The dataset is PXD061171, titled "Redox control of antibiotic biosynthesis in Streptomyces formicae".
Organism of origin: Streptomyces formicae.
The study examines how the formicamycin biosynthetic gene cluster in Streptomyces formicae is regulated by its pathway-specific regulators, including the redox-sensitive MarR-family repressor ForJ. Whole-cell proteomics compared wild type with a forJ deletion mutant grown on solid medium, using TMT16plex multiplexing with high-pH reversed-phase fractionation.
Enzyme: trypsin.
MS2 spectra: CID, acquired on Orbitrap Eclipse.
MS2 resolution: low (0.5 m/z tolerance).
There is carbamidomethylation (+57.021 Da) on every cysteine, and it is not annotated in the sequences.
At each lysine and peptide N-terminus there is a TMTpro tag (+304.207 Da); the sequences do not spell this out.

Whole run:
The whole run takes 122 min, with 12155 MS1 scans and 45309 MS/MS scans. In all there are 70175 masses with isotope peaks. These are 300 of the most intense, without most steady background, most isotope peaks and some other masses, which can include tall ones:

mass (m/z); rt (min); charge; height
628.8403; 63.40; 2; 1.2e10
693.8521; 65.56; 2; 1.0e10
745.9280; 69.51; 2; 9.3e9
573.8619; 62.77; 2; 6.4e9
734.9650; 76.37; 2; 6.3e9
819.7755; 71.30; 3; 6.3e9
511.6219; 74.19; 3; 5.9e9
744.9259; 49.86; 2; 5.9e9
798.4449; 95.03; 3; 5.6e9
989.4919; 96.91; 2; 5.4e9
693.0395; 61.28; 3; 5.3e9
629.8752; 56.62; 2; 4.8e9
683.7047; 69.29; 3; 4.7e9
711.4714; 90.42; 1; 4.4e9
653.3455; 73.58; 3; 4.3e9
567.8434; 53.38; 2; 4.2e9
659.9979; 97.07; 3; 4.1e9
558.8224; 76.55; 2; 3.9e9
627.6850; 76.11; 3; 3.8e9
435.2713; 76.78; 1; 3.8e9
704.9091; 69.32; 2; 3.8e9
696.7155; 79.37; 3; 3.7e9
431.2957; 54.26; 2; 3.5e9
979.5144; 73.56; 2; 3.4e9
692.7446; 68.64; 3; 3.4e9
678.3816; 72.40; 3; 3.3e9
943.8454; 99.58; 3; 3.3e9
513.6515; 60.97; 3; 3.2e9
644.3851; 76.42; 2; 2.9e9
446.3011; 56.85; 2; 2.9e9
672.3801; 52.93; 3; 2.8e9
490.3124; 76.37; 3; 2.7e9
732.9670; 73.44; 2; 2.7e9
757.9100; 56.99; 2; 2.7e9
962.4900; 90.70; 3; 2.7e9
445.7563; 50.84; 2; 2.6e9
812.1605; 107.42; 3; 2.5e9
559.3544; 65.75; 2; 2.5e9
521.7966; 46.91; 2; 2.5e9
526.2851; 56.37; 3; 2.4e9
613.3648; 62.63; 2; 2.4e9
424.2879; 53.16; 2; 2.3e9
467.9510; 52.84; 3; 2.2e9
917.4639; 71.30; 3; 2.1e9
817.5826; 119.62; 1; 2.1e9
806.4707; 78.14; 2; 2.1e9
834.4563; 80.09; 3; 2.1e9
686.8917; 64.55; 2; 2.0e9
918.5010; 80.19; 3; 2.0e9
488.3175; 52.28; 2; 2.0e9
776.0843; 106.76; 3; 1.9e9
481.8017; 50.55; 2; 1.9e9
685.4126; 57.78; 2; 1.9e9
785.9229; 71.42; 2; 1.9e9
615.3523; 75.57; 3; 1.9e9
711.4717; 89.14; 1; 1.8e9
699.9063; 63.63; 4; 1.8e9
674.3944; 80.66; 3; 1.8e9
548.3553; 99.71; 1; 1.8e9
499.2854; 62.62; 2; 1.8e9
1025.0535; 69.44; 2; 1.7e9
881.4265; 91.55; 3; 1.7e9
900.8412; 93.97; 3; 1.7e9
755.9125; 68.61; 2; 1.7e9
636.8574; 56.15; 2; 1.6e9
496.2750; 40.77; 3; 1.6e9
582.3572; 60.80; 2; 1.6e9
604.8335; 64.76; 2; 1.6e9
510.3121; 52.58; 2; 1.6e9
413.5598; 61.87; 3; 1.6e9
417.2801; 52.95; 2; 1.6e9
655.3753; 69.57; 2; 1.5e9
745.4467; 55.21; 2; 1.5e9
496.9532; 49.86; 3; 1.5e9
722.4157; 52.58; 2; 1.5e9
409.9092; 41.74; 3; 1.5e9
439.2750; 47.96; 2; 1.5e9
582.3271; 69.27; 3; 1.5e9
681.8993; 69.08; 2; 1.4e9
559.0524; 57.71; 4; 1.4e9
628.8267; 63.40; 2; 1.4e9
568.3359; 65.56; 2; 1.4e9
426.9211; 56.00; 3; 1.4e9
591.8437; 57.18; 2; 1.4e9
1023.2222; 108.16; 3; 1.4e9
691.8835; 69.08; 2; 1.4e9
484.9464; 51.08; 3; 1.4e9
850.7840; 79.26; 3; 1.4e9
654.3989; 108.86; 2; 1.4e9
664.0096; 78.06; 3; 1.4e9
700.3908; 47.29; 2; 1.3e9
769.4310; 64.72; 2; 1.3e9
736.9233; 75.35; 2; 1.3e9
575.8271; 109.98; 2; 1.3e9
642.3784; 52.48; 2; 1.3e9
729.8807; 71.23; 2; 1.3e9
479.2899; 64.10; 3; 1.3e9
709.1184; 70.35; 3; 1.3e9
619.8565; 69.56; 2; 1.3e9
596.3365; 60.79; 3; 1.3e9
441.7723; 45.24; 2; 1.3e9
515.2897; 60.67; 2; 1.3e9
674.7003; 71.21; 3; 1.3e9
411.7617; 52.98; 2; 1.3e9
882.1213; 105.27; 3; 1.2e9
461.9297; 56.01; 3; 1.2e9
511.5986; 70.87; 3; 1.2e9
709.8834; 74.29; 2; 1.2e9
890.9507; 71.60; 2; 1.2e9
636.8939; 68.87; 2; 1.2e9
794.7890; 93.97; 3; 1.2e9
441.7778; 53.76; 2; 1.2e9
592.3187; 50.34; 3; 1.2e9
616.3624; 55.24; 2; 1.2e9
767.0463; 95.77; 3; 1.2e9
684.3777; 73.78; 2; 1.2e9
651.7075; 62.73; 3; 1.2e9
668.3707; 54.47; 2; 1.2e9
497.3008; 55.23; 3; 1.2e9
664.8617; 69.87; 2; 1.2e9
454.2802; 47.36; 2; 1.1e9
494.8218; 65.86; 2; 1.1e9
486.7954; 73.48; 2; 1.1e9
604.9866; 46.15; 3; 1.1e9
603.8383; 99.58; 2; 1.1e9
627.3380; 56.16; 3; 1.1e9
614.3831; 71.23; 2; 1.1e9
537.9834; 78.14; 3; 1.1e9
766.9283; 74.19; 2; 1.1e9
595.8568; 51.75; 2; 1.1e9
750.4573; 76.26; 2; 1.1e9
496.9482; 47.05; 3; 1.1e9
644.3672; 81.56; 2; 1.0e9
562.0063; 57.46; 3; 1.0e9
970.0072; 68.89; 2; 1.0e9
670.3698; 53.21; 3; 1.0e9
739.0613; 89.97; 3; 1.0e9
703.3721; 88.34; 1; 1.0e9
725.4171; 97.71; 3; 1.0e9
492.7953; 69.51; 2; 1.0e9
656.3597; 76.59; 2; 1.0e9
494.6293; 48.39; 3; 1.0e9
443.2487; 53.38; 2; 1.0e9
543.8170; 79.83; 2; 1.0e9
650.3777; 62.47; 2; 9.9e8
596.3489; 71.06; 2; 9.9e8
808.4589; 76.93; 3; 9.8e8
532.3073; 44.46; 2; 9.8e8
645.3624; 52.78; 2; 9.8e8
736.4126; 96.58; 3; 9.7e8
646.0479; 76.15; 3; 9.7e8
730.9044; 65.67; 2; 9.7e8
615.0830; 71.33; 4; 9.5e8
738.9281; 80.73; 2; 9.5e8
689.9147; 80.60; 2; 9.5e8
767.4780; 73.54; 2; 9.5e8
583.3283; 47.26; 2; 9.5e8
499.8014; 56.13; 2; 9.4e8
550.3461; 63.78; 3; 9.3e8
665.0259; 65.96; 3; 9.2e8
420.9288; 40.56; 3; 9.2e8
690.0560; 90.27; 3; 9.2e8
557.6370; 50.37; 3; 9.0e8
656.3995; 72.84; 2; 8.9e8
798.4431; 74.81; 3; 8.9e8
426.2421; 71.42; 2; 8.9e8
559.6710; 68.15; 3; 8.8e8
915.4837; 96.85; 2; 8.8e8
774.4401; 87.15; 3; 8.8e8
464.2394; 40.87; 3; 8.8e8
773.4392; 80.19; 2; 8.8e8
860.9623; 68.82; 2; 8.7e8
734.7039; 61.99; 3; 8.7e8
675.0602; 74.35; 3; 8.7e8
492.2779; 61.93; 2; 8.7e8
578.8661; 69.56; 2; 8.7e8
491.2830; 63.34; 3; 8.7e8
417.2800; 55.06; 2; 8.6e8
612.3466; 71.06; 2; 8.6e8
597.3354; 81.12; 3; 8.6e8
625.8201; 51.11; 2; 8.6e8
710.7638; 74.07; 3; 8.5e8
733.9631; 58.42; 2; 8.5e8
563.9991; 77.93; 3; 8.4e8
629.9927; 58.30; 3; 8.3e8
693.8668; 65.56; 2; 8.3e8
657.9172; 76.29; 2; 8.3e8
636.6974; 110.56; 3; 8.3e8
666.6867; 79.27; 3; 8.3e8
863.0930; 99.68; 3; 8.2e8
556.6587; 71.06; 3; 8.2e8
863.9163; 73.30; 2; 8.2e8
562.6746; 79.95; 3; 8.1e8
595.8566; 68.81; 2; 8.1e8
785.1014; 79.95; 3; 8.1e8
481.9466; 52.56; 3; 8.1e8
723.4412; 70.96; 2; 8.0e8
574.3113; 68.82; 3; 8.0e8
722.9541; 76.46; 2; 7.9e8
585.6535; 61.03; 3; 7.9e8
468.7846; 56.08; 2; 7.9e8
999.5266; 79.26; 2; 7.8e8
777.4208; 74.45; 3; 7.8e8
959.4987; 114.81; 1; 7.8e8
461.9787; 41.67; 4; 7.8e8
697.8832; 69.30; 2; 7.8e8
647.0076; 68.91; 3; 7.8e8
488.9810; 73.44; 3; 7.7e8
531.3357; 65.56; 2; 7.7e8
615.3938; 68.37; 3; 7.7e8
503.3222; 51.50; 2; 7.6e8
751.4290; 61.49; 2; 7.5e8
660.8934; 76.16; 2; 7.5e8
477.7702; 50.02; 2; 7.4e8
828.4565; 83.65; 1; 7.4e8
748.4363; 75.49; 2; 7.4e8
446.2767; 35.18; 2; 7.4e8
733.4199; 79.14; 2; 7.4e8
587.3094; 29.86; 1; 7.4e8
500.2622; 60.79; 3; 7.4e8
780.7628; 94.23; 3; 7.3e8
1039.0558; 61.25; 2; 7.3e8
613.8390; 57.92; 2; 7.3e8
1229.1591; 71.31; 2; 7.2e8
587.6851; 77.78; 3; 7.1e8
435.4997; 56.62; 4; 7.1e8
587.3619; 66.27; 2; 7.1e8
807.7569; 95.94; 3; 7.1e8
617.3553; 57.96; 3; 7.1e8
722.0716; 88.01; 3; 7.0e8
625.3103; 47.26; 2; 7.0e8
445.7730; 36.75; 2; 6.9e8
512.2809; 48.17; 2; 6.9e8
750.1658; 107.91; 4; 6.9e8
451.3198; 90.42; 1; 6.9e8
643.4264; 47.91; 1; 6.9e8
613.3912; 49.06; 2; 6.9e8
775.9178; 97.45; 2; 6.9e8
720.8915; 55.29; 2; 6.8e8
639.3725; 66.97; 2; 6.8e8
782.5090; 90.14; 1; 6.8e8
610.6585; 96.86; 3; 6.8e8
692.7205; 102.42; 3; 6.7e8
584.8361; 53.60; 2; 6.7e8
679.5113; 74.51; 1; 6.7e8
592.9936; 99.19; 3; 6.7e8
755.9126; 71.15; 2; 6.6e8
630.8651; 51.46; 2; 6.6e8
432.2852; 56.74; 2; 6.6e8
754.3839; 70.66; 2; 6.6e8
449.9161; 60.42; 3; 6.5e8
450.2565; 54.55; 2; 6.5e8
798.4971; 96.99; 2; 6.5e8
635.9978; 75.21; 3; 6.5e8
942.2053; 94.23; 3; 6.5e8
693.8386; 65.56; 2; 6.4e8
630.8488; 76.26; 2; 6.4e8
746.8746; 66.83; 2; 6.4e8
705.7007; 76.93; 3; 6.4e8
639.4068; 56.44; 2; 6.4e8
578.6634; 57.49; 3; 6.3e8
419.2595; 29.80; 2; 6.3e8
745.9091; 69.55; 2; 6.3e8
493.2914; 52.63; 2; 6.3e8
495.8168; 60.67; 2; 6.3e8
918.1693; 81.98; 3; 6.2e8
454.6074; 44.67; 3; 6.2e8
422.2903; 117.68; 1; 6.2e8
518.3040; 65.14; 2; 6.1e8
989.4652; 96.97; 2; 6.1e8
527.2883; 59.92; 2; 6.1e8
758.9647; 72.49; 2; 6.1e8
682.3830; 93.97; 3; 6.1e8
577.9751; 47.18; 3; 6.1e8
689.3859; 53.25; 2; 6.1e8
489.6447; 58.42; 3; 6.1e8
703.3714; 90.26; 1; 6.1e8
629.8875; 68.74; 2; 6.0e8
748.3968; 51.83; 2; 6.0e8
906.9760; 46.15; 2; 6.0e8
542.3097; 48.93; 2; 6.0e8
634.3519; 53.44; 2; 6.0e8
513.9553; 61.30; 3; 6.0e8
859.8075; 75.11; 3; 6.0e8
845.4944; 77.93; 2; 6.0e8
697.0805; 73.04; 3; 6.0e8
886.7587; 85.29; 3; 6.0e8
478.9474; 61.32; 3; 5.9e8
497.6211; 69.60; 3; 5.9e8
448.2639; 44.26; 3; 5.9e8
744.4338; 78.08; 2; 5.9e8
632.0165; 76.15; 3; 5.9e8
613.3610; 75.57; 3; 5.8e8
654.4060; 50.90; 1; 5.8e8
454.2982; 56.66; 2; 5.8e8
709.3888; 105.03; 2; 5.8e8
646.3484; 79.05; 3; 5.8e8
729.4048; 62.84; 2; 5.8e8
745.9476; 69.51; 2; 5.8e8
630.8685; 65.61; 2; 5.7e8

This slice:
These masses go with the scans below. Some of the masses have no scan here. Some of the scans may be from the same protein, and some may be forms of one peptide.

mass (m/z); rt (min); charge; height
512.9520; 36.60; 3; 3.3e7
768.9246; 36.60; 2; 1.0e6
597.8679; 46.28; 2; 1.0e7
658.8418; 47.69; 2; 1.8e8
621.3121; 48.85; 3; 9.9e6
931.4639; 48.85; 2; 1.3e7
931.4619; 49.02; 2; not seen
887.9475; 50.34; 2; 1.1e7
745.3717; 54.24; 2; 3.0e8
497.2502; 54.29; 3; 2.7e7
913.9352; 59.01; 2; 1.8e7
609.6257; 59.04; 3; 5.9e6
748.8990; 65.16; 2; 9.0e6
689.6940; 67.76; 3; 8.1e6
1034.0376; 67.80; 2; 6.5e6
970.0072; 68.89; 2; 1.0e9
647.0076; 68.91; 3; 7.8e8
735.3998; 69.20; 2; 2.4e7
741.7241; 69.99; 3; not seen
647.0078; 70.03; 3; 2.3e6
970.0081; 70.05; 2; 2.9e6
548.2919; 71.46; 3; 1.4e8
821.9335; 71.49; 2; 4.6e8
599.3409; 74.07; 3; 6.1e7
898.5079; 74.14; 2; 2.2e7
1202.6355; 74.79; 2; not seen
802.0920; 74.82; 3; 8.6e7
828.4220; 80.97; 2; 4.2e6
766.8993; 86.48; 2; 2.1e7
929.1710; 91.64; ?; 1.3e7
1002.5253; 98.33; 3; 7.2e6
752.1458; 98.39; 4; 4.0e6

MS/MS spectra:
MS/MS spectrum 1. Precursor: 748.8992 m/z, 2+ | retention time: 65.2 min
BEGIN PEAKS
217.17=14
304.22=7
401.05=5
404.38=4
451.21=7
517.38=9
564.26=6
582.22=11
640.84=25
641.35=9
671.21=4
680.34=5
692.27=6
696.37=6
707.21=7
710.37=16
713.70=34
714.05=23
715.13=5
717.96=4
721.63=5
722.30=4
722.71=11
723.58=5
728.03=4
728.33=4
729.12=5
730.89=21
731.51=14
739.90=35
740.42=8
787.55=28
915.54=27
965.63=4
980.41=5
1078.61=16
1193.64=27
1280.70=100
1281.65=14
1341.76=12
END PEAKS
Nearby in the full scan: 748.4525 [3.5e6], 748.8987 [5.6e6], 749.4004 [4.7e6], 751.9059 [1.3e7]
Fragment ions: {"b9": 1280.70, "prec-H2O^2+": 739.90, "b5": 787.55, "b6": 915.54, "b8": 1193.64, "y6": 710.37, "b7": 1078.61, "b9 M+1": 1281.65, "y2": 217.17, "y5": 582.22, "b2": 517.38, "y3": 304.22, "y5-H2O": 564.26, "y6-H2O": 692.27, "y9": 980.41, "y4-H2O": 401.05, "b1": 404.38}
Candidate: VINGVQYDSPT (0.99)

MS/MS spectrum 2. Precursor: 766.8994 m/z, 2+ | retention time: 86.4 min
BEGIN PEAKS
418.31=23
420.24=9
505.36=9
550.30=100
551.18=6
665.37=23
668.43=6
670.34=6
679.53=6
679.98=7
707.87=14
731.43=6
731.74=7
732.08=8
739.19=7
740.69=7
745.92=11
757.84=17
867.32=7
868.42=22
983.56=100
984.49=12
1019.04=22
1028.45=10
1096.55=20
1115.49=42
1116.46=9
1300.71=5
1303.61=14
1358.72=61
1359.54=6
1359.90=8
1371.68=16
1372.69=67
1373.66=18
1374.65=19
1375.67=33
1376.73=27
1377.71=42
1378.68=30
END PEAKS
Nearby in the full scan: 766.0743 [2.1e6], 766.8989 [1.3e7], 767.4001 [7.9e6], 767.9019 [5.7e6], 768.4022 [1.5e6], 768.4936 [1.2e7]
Fragment ions: {"b6": 983.56, "y4": 550.30, "b9": 1358.72, "y9": 1115.49, "b1": 418.31, "y5": 665.37, "b5": 868.42, "b7": 1096.55, "prec-H2O^2+": 757.84, "b6 M+1": 984.49, "y8": 1028.45, "y3-NH3": 420.24, "b2": 505.36, "y9 M+1": 1116.46, "y4 M+1": 551.18, "b9 M+1": 1359.54, "b3": 668.43}
Candidate: LSYAEDLFDR (0.99)

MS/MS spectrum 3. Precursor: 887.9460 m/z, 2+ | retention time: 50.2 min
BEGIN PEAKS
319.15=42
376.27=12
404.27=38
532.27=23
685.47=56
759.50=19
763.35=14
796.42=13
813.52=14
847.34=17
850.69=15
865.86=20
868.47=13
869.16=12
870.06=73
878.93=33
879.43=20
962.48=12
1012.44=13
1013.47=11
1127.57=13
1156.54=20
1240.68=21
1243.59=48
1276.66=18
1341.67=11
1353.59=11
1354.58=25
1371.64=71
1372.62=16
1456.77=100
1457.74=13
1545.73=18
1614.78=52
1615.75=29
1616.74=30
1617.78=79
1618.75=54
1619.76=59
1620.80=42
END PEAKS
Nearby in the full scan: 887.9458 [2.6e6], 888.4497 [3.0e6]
Fragment ions: {"b11": 1456.77, "y13": 1371.64, "y12": 1243.59, "y3": 319.15, "b1": 404.27, "prec-H2O^2+": 878.93, "y13-NH3": 1354.58, "b2": 532.27, "b9": 1240.68, "y11": 1156.54, "y13 M+1": 1372.62, "b5": 763.35, "b8": 1127.57, "b11 M+1": 1457.74, "y9": 1012.44, "a1": 376.27, "b10": 1341.67, "y13-H2O": 1353.59}
Candidate: VQSGSSYNLTDSGR (0.99)

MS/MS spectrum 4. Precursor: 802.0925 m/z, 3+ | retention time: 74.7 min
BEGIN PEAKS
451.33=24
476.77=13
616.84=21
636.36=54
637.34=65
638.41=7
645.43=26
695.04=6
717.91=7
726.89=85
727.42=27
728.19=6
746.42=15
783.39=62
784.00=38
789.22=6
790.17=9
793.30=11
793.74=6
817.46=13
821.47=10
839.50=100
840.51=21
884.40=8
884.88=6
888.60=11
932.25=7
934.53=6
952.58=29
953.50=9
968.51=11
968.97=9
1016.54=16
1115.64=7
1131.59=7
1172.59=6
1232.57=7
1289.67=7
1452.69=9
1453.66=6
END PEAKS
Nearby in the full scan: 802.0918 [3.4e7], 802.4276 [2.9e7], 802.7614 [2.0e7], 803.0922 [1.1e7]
Fragment ions: {"y4": 839.50, "b11^2+": 726.89, "y2 or y8^2+": 637.34, "b12^2+": 783.39, "b10-H2O^2+": 636.36, "y5": 952.58, "b10^2+": 645.43, "y1": 451.33, "y4 M+1": 840.51, "b9^2+": 616.84, "b7": 1016.54, "b4": 746.42, "y5^2+": 476.77, "b5": 817.46, "b6": 888.60, "b15-H2O^2+": 968.51, "y5 M+1": 953.50, "b11": 1452.69, "b14^2+": 884.40, "b11-H2O^2+": 717.91, "b8": 1131.59, "b9": 1232.57, "b10": 1289.67, "y6": 1115.64, "y9^2+": 695.04, "y7": 1172.59, "b11 M+1": 1453.66, "y5-H2O": 934.53}
Candidate: VQDVAAQDTGYIN[Deamidated]SWK (0.90)

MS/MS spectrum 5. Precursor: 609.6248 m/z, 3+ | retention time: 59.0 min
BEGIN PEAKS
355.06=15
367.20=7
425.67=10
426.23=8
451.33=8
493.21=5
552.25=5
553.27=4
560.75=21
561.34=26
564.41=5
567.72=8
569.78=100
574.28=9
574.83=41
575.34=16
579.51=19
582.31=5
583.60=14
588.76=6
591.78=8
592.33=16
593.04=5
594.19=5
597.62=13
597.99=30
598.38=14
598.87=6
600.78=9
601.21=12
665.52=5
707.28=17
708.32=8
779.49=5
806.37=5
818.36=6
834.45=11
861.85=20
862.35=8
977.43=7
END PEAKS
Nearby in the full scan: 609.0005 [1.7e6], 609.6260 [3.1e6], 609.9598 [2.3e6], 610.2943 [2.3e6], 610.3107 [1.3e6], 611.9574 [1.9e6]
Fragment ions: {"b8^2+": 560.75, "b13^2+": 861.85, "y6": 707.28, "y5": 592.33, "y5-H2O": 574.28, "y6 M+1": 708.32, "y9": 977.43, "y4": 493.21, "b4": 779.49, "y7": 806.37, "b3": 665.52}
Candidate: WSSNAGNVDVHYSS (0.99)

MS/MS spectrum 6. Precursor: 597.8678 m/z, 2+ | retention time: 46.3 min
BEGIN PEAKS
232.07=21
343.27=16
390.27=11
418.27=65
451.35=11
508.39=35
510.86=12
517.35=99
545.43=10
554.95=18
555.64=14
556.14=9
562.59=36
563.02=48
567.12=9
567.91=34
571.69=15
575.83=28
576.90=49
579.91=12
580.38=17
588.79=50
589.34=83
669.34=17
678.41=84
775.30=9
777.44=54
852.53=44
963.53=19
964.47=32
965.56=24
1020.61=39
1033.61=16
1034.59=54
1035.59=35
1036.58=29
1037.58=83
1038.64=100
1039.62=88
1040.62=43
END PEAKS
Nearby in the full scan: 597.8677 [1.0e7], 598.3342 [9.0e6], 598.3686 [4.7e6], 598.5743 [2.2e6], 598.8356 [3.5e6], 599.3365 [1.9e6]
Fragment ions: {"b2": 517.35, "y6": 678.41, "b1": 418.27, "y7": 777.44, "prec-H2O^2+": 588.79, "b5": 852.53, "b7": 1020.61, "y3": 343.27, "b7^2+": 510.86, "a1": 390.27}
Candidate: LVPTHPAR (0.95)

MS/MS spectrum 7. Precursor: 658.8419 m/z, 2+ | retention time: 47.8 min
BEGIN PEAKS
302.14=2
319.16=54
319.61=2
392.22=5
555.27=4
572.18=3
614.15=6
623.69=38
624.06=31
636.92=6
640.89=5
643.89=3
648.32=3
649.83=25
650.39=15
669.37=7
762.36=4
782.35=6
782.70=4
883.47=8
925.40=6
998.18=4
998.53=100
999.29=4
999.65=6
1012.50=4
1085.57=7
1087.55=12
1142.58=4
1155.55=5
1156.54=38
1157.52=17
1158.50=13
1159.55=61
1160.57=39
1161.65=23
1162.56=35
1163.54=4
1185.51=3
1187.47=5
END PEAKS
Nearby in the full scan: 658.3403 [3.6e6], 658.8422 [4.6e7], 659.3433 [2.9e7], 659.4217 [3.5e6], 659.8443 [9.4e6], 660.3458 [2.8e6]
Relative to scan 3, the neutral mass is about 458.21 Da lighter. Shared peaks include scan 3's y3. Shifted by that mass: that scan's b8 to 669.37 (b3 here), b9 to 782.35 (b4 here), b10 to 883.47 (b5 here), b11 to 998.53 (b6 here).
Fragment ions: {"b6": 998.53, "y3": 319.16, "prec-H2O^2+": 649.83, "b5": 883.47, "b3": 669.37, "b7": 1085.57, "y8": 925.40, "b4": 782.35, "b1": 392.22, "b8": 1142.58, "y7": 762.36, "b2": 555.27, "y6": 648.32, "y3-NH3": 302.14}
Candidate: SYNLTDSGR (0.99)

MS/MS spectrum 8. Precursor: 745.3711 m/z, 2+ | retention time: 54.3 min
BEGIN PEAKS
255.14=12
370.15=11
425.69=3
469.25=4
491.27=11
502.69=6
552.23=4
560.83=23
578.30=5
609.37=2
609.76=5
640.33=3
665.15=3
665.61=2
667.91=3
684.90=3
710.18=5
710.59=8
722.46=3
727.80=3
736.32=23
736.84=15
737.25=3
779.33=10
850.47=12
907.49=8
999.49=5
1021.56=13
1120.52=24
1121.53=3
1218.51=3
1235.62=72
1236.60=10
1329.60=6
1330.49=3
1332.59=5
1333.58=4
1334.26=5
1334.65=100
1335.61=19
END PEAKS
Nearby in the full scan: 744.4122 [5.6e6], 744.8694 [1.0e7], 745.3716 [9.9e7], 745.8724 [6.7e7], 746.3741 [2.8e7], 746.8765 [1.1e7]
Against scan 5, the neutral mass is about 337.12 Da lighter. Recurring here: that scan's b4. Shifted by that mass: scan 5's y5 to 255.14 (y2 here), y6 to 370.15 (y3 here), y7 to 469.25 (y4 here), y9 to 640.33 (y6 here).
Fragment ions: {"b10": 1334.65, "b9": 1235.62, "b8": 1120.52, "prec-H2O^2+": 736.32, "b10 M+1": 1335.61, "b7": 1021.56, "y2": 255.14, "b5": 850.47, "y3": 370.15, "b1": 491.27, "b9 M+1": 1236.60, "b4": 779.33, "b6": 907.49, "b2": 578.30, "y10": 999.49, "y4": 469.25, "b9-NH3": 1218.51, "y6": 640.33, "b8 M+1": 1121.53}
Candidate: WSSNAGNVDVH (0.99)

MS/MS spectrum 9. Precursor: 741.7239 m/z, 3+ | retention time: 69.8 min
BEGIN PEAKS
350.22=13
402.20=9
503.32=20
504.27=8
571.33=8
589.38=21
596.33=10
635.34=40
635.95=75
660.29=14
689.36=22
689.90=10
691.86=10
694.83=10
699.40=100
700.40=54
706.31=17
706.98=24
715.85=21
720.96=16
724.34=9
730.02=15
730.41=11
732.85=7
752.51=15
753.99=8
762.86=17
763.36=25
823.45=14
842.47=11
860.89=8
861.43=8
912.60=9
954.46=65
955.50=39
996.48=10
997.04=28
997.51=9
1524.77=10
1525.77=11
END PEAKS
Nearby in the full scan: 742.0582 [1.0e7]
Fragment ions: {"y7": 699.40, "b6": 954.46, "y7 M+1": 700.40, "y13^2+": 635.34, "b6 M+1": 955.50, "b12^2+": 763.36, "b3": 589.38, "y5": 503.32, "b11^2+": 706.31, "b4": 752.51, "y7^2+": 350.22, "b12 M+1": 1525.77, "b12": 1524.77, "b17^2+": 996.48, "y4": 402.20, "b14^2+": 861.43, "b12-H2O^2+": 753.99, "y5 M+1": 504.27, "b3-H2O": 571.33}
Candidate: GVQYDSPTSDGLPVTGIGR (0.90)

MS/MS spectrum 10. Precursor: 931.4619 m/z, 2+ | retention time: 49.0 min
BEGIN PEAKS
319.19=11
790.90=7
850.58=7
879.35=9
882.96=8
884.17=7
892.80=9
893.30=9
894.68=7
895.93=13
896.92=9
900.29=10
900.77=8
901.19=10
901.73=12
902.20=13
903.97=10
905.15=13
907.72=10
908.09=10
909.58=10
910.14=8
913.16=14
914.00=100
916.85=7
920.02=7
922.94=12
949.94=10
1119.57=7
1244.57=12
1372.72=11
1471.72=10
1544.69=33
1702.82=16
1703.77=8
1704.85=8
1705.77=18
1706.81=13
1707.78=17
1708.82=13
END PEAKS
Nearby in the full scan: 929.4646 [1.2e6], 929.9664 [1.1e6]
Fragment ions: {"y3": 319.19, "a7": 909.58, "b6": 850.58}
Candidate: SVQSGSSYNLTDSGR (0.60)

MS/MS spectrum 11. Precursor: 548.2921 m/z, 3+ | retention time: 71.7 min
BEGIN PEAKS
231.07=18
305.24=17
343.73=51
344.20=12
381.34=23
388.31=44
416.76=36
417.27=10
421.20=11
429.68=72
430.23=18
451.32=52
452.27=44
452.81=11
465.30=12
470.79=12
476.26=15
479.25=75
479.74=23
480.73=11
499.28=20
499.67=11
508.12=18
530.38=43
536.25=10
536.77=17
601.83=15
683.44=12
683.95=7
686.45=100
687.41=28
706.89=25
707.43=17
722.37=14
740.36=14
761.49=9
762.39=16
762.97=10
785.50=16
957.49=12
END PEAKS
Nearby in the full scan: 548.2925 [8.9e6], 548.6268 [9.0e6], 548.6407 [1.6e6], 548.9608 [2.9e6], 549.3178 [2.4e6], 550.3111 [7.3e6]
Fragment ions: {"b6^2+": 416.76, "b13^2+": 762.39, "b10^2+": 601.83, "b2": 476.26, "y7": 740.36, "y6 or b11^2+": 683.44, "y5-H2O or b9-H2O^2+": 536.25, "b5": 761.49}
Candidate: NGTLAAAGELYGTT (0.90)

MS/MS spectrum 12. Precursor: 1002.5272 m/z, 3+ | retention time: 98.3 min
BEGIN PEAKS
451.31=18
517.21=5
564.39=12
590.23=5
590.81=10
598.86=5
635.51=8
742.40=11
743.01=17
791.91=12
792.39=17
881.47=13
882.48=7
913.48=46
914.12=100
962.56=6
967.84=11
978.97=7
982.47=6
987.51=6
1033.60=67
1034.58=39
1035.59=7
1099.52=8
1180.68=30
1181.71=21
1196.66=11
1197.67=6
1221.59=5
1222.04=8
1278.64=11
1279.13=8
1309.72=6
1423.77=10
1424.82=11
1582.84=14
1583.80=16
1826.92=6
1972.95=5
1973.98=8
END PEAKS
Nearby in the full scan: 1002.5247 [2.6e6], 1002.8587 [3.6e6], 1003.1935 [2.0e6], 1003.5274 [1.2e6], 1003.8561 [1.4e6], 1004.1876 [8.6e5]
Fragment ions: {"y7": 1033.60, "b14^2+": 913.48, "y7 M+1": 1034.58, "y8": 1180.68, "y8 M+1": 1181.71, "y1": 451.31, "b12^2+": 792.39, "b12 M+1": 1583.80, "b12": 1582.84, "b5": 881.47, "y2": 564.39, "b8": 1196.66, "b11^2+": 742.40, "y8^2+": 590.81, "y10": 1423.77, "y3": 635.51, "b15 M+1": 1973.98, "b20^2+": 1222.04, "b5 M+1": 882.48, "b8 M+1": 1197.67, "b6": 982.47, "y9": 1309.72, "y7^2+": 517.21, "b15": 1972.95, "b8^2+": 598.86}
Candidate: YENAVTTLTDAVNEFPDDAALK (0.90)

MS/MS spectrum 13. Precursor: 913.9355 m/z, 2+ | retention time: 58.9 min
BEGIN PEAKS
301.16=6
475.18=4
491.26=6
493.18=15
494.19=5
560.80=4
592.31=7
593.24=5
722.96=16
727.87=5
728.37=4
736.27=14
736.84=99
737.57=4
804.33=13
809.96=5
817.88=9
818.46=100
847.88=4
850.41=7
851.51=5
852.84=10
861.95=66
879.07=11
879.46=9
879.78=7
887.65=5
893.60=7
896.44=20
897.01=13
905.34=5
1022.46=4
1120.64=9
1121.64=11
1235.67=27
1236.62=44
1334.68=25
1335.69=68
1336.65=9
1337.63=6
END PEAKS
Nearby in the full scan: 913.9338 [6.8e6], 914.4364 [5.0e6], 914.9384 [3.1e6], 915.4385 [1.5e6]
Against scan 8, this peptide measures about 337.13 Da heavier. Shared peaks include scan 8's b1, b5, b8, b9 and b10. Shifted by that mass: scan 8's y2 to 592.31 (y5 here), y10 to 1336.65 (y13 here).
Fragment ions: {"b11^2+": 736.84, "b9": 1235.67, "b10": 1334.68, "y4": 493.18, "b8": 1120.64, "y13": 1336.65, "a6": 879.46, "b12^2+": 817.88, "y5": 592.31, "b5": 850.41, "y13 M+1": 1337.63, "b1": 491.26, "y4 M+1": 494.19, "y4-H2O": 475.18}
Candidate: WSSNAGNVDVHYSS (0.99)

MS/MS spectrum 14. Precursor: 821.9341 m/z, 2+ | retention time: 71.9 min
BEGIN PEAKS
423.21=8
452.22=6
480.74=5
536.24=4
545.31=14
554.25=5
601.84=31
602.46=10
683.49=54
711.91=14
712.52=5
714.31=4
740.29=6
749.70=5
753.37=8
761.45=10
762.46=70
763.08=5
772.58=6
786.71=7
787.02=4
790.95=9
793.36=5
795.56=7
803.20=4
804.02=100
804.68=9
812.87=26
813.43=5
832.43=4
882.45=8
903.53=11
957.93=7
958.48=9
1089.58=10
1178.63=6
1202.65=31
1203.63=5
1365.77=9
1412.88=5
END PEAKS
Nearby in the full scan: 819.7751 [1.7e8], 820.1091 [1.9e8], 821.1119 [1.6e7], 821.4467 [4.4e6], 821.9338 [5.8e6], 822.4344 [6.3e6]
Fragment ions: {"y6": 683.49, "b10": 1202.65, "prec-H2O^2+": 812.87, "b7": 903.53, "b5": 761.45, "b9": 1089.58, "b11": 1365.77, "y9": 882.45, "y4-H2O": 423.21, "y7": 740.29, "y5": 554.25, "y8-H2O": 793.36, "b10 M+1": 1203.63, "y5-H2O": 536.24, "b6": 832.43}
Candidate: NGTLAAAGELYGTT (0.99)

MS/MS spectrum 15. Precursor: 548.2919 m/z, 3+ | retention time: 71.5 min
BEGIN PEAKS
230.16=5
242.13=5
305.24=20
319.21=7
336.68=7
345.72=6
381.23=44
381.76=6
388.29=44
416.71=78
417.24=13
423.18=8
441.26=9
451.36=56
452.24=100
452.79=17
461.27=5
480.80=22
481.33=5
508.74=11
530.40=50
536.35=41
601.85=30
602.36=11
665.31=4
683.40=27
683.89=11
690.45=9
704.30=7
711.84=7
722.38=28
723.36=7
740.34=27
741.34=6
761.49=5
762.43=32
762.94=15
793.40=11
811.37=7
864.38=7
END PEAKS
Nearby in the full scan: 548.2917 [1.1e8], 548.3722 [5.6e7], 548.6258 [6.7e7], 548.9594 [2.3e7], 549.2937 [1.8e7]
The same neutral mass as scan 14, at another charge and at about the same time. Shared peaks include that scan's b5, y6 and y7.
Fragment ions: {"b7^2+": 452.24, "b5^2+": 381.23, "b9-H2O^2+ or y5-H2O": 536.35, "b13^2+": 762.43, "b10^2+": 601.85, "y7-H2O": 722.38, "y7": 740.34, "y6": 683.40, "b8^2+": 480.80, "y8-H2O": 793.40, "b4": 690.45, "y4": 441.26, "y4-H2O": 423.18, "y7-H2O M+1": 723.36, "y8": 811.37, "b12^2+": 711.84, "y7 M+1": 741.34, "b5": 761.49, "y6-H2O": 665.31}
Candidate: NGTLAAAGELYGTT (0.90)

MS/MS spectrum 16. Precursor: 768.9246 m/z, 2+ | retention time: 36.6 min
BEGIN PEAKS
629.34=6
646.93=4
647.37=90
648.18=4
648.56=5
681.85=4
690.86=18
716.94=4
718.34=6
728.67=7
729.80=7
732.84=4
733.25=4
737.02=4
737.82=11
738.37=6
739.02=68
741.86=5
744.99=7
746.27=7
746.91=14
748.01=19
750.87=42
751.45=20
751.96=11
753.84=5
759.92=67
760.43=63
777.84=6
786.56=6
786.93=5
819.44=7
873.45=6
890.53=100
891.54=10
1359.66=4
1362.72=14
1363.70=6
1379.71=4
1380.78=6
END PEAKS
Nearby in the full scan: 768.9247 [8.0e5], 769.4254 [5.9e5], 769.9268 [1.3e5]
Fragment ions: {"b6": 890.53, "y7": 647.37, "prec-H2O^2+": 759.92, "b12": 1362.72, "b6 M+1": 891.54, "y9": 819.44, "y7-H2O": 629.34, "b4": 718.34, "b6-NH3": 873.45, "b12 M+1": 1363.70, "y7 M+1": 648.18}
Candidate: SGIRGDGVGATSR (0.90)

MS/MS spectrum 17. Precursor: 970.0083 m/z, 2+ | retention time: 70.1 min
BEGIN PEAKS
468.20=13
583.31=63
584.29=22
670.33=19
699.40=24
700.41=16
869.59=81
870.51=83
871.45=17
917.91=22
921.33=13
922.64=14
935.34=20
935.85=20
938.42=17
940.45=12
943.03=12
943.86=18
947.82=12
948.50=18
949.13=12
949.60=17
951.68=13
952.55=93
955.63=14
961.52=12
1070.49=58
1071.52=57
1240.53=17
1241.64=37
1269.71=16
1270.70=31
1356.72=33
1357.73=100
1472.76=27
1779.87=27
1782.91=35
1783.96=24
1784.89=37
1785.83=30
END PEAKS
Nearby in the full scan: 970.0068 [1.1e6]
Against scan 9, this peptide measures about 284.15 Da lighter. Shared peaks include that scan's y7. Shifted by that mass: scan 9's b4 to 468.20 (b1 here), b6 to 670.33 (b3 here), b12 to 1240.53 (b9 here).
Fragment ions: {"y9": 869.59, "b2": 583.31, "b7": 1070.49, "y14": 1356.72, "y7": 699.40, "b2 M+1": 584.29, "b3": 670.33, "b9": 1240.53, "b6-NH3": 938.42, "y13": 1269.71, "b6": 955.63, "b1": 468.20}
Candidate: YDSPTSDGLPVTGIGR (0.90)

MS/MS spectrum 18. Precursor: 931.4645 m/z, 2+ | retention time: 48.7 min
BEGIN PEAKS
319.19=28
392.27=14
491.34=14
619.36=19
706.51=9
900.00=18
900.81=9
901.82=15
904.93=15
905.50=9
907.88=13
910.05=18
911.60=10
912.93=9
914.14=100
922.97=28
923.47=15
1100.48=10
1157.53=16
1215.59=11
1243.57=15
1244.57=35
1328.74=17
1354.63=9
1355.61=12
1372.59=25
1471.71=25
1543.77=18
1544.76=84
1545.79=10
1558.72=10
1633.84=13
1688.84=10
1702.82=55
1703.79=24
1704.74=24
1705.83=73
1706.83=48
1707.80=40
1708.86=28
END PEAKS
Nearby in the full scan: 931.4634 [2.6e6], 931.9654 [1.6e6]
Relative to scan 3, the neutral mass is about 87.04 Da heavier. Shared peaks include scan 3's y3 and y12. Shifted by that mass: scan 3's b1 to 491.34 (b2 here), b2 to 619.36 (b3 here), b11 to 1543.77 (b12 here).
Fragment ions: {"y3": 319.19, "b3": 619.36, "b12": 1543.77, "y12": 1243.57, "b2": 491.34, "b1": 392.27, "b8": 1100.48, "y13-NH3": 1354.63, "b4": 706.51}
Candidate: SVQSGSSYNLTDSGR (0.90)

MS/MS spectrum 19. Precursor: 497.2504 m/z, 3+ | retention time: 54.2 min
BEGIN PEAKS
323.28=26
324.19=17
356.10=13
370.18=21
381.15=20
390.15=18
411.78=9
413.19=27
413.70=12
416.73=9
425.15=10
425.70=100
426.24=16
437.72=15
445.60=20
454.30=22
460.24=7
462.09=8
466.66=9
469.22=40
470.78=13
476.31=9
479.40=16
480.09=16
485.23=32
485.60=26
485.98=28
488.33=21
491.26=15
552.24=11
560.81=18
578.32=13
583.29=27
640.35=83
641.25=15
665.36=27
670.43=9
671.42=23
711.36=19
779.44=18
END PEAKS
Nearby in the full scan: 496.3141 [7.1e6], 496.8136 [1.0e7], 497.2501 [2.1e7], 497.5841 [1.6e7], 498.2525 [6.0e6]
Same neutral mass as scan 8, in a different charge state and at about the same time. The peaks in common include scan 8's b1, b2, b4, y3, y4 and y6.
Fragment ions: {"b5^2+": 425.70, "y6": 640.35, "y4": 469.22, "b3": 665.36, "y8^2+": 413.19, "y5": 583.29, "b6^2+": 454.30, "y3": 370.18, "y7": 711.36, "b4": 779.44, "b8^2+": 560.81, "b1": 491.26, "y6 M+1": 641.25, "b2": 578.32, "y7^2+": 356.10}
Candidate: WSSNAGNVDVH (0.99)

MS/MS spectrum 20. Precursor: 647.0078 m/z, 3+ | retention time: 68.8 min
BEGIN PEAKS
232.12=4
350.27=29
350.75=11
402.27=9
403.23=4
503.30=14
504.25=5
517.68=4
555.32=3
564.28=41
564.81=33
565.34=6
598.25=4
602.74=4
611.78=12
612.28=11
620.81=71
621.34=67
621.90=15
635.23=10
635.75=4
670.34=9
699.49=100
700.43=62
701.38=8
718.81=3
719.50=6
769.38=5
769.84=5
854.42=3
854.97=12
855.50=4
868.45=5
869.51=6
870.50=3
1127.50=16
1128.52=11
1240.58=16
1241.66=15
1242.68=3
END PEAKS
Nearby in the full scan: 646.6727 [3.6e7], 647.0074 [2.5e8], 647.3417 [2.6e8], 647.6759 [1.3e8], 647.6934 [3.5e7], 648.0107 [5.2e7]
The same neutral mass as scan 17, in a different charge state. The peaks in common include scan 17's b3, b9, y7 and y9.
Fragment ions: {"y7": 699.49, "b9^2+": 620.81, "b8^2+": 564.28, "y7^2+": 350.27, "b9": 1240.58, "b8": 1127.50, "b9 M+1": 1241.66, "y5": 503.30, "b9-H2O^2+": 611.78, "b8 M+1": 1128.52, "y13^2+": 635.23, "y4": 402.27, "b3": 670.34, "y9": 869.51, "b5": 868.45, "y5 M+1": 504.25, "b12^2+": 769.38, "y2": 232.12, "b11^2+": 718.81, "b14^2+": 854.42, "y9 M+1": 870.50}
Candidate: YDSPTSDGLPVTGIGR (0.99)

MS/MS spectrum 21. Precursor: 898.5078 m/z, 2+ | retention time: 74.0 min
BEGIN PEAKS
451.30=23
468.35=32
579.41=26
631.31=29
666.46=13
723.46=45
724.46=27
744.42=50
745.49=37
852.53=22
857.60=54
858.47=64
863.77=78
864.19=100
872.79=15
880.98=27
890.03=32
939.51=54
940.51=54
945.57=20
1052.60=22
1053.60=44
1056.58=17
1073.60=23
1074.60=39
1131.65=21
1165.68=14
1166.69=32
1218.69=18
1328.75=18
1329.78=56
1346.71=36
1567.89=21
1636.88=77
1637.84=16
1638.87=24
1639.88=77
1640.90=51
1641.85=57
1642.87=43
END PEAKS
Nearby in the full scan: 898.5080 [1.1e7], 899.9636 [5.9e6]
Fragment ions: {"y7": 939.51, "b4": 857.60, "b3": 744.42, "y5": 723.46, "b1": 468.35, "b2": 631.31, "y5 M+1": 724.46, "y3": 579.41, "b6": 1073.60, "y1": 451.30, "y6": 852.53, "y8": 1052.60, "y10": 1328.75, "b6-NH3": 1056.58, "y9": 1165.68, "y4": 666.46}
Candidate: YYLLSEGSGAK (0.99)

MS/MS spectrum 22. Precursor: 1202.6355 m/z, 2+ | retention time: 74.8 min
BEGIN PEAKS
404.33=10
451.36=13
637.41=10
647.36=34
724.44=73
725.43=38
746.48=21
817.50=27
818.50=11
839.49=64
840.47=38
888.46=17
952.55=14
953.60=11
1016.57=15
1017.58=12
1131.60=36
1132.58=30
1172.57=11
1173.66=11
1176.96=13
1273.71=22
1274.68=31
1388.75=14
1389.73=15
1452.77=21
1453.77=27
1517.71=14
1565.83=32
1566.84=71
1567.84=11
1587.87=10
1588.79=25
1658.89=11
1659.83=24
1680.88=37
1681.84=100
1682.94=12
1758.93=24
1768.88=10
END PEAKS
Same neutral mass as scan 4, in a different charge state and at about the same time. Shared peaks include that scan's b6, b7, b8, b11, y1, y4, y5 and y7.
Fragment ions: {"y3": 724.44, "y4": 839.49, "y4 M+1": 840.47, "y3 M+1": 725.43, "b13": 1680.88, "b8": 1131.60, "b3": 647.36, "b12": 1565.83, "b8 M+1": 1132.58, "b5": 817.50, "y8": 1273.71, "b11": 1452.77, "b4": 746.48, "b6": 888.46, "b7": 1016.57, "y5": 952.55, "y9": 1388.75, "y1": 451.36, "b7 M+1": 1017.58, "b5 M+1": 818.50, "y12": 1658.89, "y5 M+1": 953.60, "y7": 1172.57, "y11": 1587.87, "y2": 637.41, "b1": 404.33}
Candidate: VQDVAAQDTGYIN[Deamidated]SWK (0.99)

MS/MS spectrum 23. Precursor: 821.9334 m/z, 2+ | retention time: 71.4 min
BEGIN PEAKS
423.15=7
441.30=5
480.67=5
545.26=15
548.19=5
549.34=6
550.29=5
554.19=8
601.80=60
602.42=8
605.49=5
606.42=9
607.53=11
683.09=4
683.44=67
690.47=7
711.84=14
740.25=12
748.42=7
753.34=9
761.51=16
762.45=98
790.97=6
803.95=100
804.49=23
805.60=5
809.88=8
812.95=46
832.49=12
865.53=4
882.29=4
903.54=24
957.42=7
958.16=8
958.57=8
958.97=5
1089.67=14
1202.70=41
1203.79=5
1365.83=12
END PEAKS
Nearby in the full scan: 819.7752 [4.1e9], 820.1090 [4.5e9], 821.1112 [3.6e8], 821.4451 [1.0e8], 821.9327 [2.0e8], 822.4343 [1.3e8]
The same precursor as scan 14. Shared peaks include that scan's b6, b7, b9, b10, b11, y5, y6 and y7.
Fragment ions: {"y6": 683.44, "prec-H2O^2+": 812.95, "b10": 1202.70, "b7": 903.54, "a6": 804.49, "b5": 761.51, "b9": 1089.67, "b11": 1365.83, "y7": 740.25, "b6": 832.49, "y5": 554.19, "y4-H2O": 423.15, "b4": 690.47, "a3": 549.34, "y4": 441.30, "b10 M+1": 1203.79}
Candidate: NGTLAAAGELYGTT (0.99)

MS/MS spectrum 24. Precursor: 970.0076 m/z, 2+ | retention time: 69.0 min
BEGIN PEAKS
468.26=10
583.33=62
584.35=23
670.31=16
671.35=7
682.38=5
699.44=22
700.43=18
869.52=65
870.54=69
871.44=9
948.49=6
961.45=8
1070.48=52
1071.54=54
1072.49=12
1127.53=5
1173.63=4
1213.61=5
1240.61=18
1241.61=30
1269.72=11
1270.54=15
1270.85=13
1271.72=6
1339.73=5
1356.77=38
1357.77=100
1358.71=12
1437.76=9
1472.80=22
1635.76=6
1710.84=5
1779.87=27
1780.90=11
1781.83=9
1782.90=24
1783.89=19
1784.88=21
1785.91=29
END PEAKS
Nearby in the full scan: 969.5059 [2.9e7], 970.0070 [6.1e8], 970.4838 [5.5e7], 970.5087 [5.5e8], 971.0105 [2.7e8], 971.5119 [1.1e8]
The same neutral mass as scan 20, in a different charge state and at about the same time. The peaks in common include scan 20's b3, b8, b9, y7 and y9.
Fragment ions: {"y9": 869.52, "b2": 583.33, "y11": 1071.54, "b7": 1070.48, "y14": 1356.77, "y7": 699.44, "b9": 1240.61, "b3": 670.31, "y11 M+1": 1072.49, "y13": 1269.72, "b1": 468.26, "b3 M+1": 671.35, "y14-NH3": 1339.73, "b8": 1127.53, "y7-NH3": 682.38}
Candidate: YDSPTSDGLPVTGIGR (0.90)

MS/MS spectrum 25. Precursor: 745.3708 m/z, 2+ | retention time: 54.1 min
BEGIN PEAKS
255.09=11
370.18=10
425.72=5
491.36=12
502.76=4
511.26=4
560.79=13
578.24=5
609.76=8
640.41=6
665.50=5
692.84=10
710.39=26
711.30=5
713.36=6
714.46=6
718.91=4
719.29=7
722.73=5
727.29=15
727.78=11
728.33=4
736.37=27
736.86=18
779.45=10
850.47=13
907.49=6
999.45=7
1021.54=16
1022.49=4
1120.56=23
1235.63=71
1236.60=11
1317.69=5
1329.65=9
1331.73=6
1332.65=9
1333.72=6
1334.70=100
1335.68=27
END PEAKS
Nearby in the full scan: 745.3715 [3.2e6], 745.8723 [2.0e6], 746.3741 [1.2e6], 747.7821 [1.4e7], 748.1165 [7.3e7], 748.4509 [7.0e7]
Same precursor as scan 8 and at about the same time. Shared peaks include that scan's b7, b8, b9, b10, y2, y3, y6 and y10.
Fragment ions: {"b10": 1334.70, "b9": 1235.63, "prec-H2O^2+": 736.37, "b10 M+1": 1335.68, "b8": 1120.56, "b7": 1021.54, "b5": 850.47, "b1": 491.36, "b9 M+1": 1236.60, "y2": 255.09, "y3": 370.18, "b4": 779.45, "y10": 999.45, "y6": 640.41, "b6": 907.49, "b2": 578.24, "b3": 665.50, "b10-NH3": 1317.69, "b7 M+1": 1022.49}
Candidate: WSSNAGNVDVH (0.99)

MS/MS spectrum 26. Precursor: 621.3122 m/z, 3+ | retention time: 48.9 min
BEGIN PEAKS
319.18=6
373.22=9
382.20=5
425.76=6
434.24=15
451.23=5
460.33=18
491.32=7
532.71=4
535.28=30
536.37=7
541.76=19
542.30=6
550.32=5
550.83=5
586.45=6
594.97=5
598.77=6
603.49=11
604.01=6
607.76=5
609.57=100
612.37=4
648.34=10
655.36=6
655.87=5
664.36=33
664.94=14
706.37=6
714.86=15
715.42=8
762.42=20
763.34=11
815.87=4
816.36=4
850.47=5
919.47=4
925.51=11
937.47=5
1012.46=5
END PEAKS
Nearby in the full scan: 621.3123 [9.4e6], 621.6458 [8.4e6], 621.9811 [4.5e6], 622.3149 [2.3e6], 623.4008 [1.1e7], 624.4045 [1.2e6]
Same neutral mass as scan 18, in a different charge state and at about the same time. Shared peaks include scan 18's b2, b4 and y3.
Fragment ions: {"b10^2+": 664.36, "y5": 535.28, "y7": 762.42, "b7-H2O^2+": 460.33, "b11^2+": 714.86, "y4": 434.24, "y8": 925.51, "y6": 648.34, "b2": 491.32, "y5 M+1": 536.37, "b10-H2O^2+": 655.36, "b9-H2O^2+": 598.77, "y3": 319.18, "b4": 706.37, "b9^2+": 607.76, "b6": 850.47, "y10^2+": 550.32, "y9": 1012.46, "b7": 937.47, "b7-H2O": 919.47, "b13^2+": 815.87}
Candidate: SVQSGSSYNLTDSGR (0.99)

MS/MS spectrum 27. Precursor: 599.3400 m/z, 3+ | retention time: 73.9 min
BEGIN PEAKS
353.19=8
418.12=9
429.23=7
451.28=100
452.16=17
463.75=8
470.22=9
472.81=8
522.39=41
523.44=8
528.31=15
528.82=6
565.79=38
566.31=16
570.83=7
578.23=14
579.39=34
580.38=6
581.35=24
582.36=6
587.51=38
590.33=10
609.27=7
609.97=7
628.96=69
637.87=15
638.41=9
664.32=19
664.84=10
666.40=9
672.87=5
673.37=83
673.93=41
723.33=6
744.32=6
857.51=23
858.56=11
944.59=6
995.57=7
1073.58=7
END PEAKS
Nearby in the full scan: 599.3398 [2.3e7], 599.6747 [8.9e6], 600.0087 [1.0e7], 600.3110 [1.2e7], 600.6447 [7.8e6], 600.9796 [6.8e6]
Same neutral mass as scan 21, in a different charge state and at about the same time. The peaks in common include scan 21's b3, b4, b6, y1, y3, y4 and y5.
Fragment ions: {"y1": 451.28, "b10^2+": 673.37, "b9-H2O^2+": 628.96, "y2": 522.39, "b7^2+": 565.79, "y3": 579.39, "b4": 857.51, "b10-H2O^2+": 664.32, "y1 M+1": 452.16, "b6-H2O^2+": 528.31, "b9^2+": 637.87, "b4 M+1": 858.56, "y4": 666.40, "y7^2+": 470.22, "b5^2+": 472.81, "y5-H2O^2+": 353.19, "y2 M+1": 523.44, "b5-H2O^2+": 463.75, "b8^2+": 609.27, "b4^2+": 429.23, "b6": 1073.58, "y3 M+1": 580.38, "b3": 744.32, "b5": 944.59, "y5": 723.33}
Candidate: YYLLSEGSGAK (0.99)

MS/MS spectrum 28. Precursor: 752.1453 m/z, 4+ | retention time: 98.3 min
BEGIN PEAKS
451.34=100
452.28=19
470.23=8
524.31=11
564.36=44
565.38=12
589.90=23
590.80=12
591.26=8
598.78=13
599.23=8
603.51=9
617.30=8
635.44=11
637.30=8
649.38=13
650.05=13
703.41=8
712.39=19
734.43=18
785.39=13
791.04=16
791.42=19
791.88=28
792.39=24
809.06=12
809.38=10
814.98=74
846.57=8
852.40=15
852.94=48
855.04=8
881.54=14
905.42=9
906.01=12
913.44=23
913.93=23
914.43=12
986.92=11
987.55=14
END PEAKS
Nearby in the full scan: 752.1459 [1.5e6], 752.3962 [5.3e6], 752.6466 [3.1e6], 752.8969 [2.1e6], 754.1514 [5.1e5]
Same neutral mass as scan 12, in a different charge state and at about the same time. Shared peaks include that scan's b5, b14^2+, y1, y2 and y3.
Fragment ions: {"y1": 451.34, "y2": 564.36, "b12^2+": 791.88, "b14^2+": 913.44, "y10^2+": 712.39, "y1 M+1": 452.28, "b5": 881.54, "y2 M+1": 565.38, "y3": 635.44, "b15^2+": 986.92, "y14^2+": 905.42, "y13^2+": 855.04, "y10-H2O^2+": 703.41, "y3-H2O": 617.30}
Candidate: YENAVTTLTDAVNEFPDDAALK (0.90)

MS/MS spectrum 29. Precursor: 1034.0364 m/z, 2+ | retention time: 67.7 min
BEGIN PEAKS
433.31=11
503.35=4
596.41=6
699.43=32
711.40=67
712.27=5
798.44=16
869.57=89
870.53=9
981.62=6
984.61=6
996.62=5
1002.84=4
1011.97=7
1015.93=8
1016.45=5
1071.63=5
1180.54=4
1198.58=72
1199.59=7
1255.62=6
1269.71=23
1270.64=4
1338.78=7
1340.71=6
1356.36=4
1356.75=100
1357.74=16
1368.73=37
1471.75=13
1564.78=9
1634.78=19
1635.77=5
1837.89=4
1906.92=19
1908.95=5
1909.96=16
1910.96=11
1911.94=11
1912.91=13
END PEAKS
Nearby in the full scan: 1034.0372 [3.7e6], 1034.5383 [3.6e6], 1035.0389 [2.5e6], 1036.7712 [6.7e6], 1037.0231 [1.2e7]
Compared with scan 17, this peptide measures about 128.06 Da heavier. Shared peaks include that scan's y7, y9, y13 and y14. Moved by the same mass: that scan's b1 to 596.41 (b2 here), b2 to 711.40 (b3 here), b3 to 798.44 (b4 here), b7 to 1198.58 (b8 here), b9 to 1368.73 (b10 here).
Fragment ions: {"y14": 1356.75, "y9": 869.57, "b8": 1198.58, "b3": 711.40, "b10": 1368.73, "y7": 699.43, "y13": 1269.71, "y16": 1634.78, "b4": 798.44, "y14 M+1": 1357.74, "y15": 1471.75, "b1": 433.31, "y9 M+1": 870.53, "b12": 1564.78, "b8 M+1": 1199.59, "y14-H2O": 1338.78, "a10": 1340.71, "y10": 984.61, "b2": 596.41, "b9": 1255.62, "b6": 996.62, "y11": 1071.63, "b3 M+1": 712.27, "y16 M+1": 1635.77, "b8-H2O": 1180.54, "y5": 503.35, "y13 M+1": 1270.64}
Candidate: QYDSPTSDGLPVTGIGR (0.99)

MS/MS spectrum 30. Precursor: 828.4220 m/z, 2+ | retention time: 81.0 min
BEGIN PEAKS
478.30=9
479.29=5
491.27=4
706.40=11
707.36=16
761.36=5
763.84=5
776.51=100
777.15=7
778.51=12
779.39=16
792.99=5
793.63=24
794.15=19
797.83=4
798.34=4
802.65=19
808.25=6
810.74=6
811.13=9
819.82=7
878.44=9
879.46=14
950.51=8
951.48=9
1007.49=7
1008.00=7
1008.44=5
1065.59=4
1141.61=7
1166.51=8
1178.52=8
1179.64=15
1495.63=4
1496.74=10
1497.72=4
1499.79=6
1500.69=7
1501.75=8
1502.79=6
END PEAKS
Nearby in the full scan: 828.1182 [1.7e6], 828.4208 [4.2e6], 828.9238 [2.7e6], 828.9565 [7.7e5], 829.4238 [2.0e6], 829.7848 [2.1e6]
Fragment ions: {"b4": 778.51, "y6": 706.40, "y4": 478.30, "y8": 878.44, "b6": 950.51, "b8": 1178.52, "b4-NH3": 761.36, "b1": 491.27}
Candidate: WTADGDLDFVGR (0.90)

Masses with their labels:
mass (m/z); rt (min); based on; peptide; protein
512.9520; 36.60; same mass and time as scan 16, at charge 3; SGIRGDGVGATSR; Neutral metalloproteinase (A0A291QGJ2)
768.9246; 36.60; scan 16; SGIRGDGVGATSR; Neutral metalloproteinase (A0A291QGJ2)
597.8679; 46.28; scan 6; LVPTHPAR; Glycoside hydrolase (A0A291Q4G2)
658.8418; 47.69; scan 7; SYNLTDSGR; Neutral metalloproteinase (A0A291QGJ2)
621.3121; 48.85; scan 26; SVQSGSSYNLTDSGR; Neutral metalloproteinase (A0A291QGJ2)
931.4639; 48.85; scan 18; SVQSGSSYNLTDSGR; Neutral metalloproteinase (A0A291QGJ2)
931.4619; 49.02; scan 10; SVQSGSSYNLTDSGR (uncertain); Neutral metalloproteinase (A0A291QGJ2), if the peptide is right
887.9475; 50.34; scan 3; VQSGSSYNLTDSGR; Neutral metalloproteinase (A0A291QGJ2)
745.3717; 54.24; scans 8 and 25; WSSNAGNVDVH; Neutral metalloproteinase (A0A291QGJ2)
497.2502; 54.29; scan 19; WSSNAGNVDVH; Neutral metalloproteinase (A0A291QGJ2)
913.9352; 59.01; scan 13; WSSNAGNVDVHYSS; Neutral metalloproteinase (A0A291QGJ2)
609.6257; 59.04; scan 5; WSSNAGNVDVHYSS; Neutral metalloproteinase (A0A291QGJ2)
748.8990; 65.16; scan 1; VINGVQYDSPT; Neutral metalloproteinase (A0A291QGJ2)
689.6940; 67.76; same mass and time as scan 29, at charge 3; QYDSPTSDGLPVTGIGR; Neutral metalloproteinase (A0A291QGJ2)
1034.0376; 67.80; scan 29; QYDSPTSDGLPVTGIGR; Neutral metalloproteinase (A0A291QGJ2)
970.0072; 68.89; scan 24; YDSPTSDGLPVTGIGR; Neutral metalloproteinase (A0A291QGJ2)
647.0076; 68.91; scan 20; YDSPTSDGLPVTGIGR; Neutral metalloproteinase (A0A291QGJ2)
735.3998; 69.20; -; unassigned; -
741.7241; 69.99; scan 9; GVQYDSPTSDGLPVTGIGR; Neutral metalloproteinase (A0A291QGJ2)
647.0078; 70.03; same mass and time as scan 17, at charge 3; YDSPTSDGLPVTGIGR; Neutral metalloproteinase (A0A291QGJ2)
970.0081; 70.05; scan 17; YDSPTSDGLPVTGIGR; Neutral metalloproteinase (A0A291QGJ2)
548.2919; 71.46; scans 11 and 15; NGTLAAAGELYGTT; Neutral metalloproteinase (A0A291QGJ2)
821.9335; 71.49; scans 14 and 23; NGTLAAAGELYGTT; Neutral metalloproteinase (A0A291QGJ2)
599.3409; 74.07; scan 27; YYLLSEGSGAK; Neutral metalloproteinase (A0A291QGJ2)
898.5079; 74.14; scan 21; YYLLSEGSGAK; Neutral metalloproteinase (A0A291QGJ2)
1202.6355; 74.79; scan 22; VQDVAAQDTGYIN[Deamidated]SWK; Neutral metalloproteinase (A0A291QGJ2)
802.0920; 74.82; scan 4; VQDVAAQDTGYIN[Deamidated]SWK; Neutral metalloproteinase (A0A291QGJ2)
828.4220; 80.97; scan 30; WTADGDLDFVGR; Siderophore biosynthesis non-ribosomal peptide synthetase modules, Bacillibactin synthetase component F (A0A291Q2I1)
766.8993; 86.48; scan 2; LSYAEDLFDR; Siderophore biosynthesis non-ribosomal peptide synthetase modules, Bacillibactin synthetase component F (A0A291Q2I1)
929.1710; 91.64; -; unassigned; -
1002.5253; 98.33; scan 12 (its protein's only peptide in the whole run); YENAVTTLTDAVNEFPDDAALK; TPR repeat protein (A0A291Q1E2) (rests on one peptide)
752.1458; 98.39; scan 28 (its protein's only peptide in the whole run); YENAVTTLTDAVNEFPDDAALK; TPR repeat protein (A0A291Q1E2) (rests on one peptide)

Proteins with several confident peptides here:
- Scans 1, 3, 4, 5, 7, 8, 9, 11, 13, 14, 15, 16, 17, 18, 19, 20, 21, 22, 23, 24, 25, 26, 27 and 29: 13 peptides of Neutral metalloproteinase (KY5_5586c, A0A291QGJ2). These scans cover residues 243-257, 316-328, 445-458, 465-497, 523-536 and 658-673 of its 677 residues. Scan 10 may belong here too.
- Scans 2 and 30: 2 peptides of Siderophore biosynthesis non-ribosomal peptide synthetase modules, Bacillibactin synthetase component F (KY5_0911, A0A291Q2I1). These scans cover residues 1482-1491 and 1929-1940 of its 2612 residues.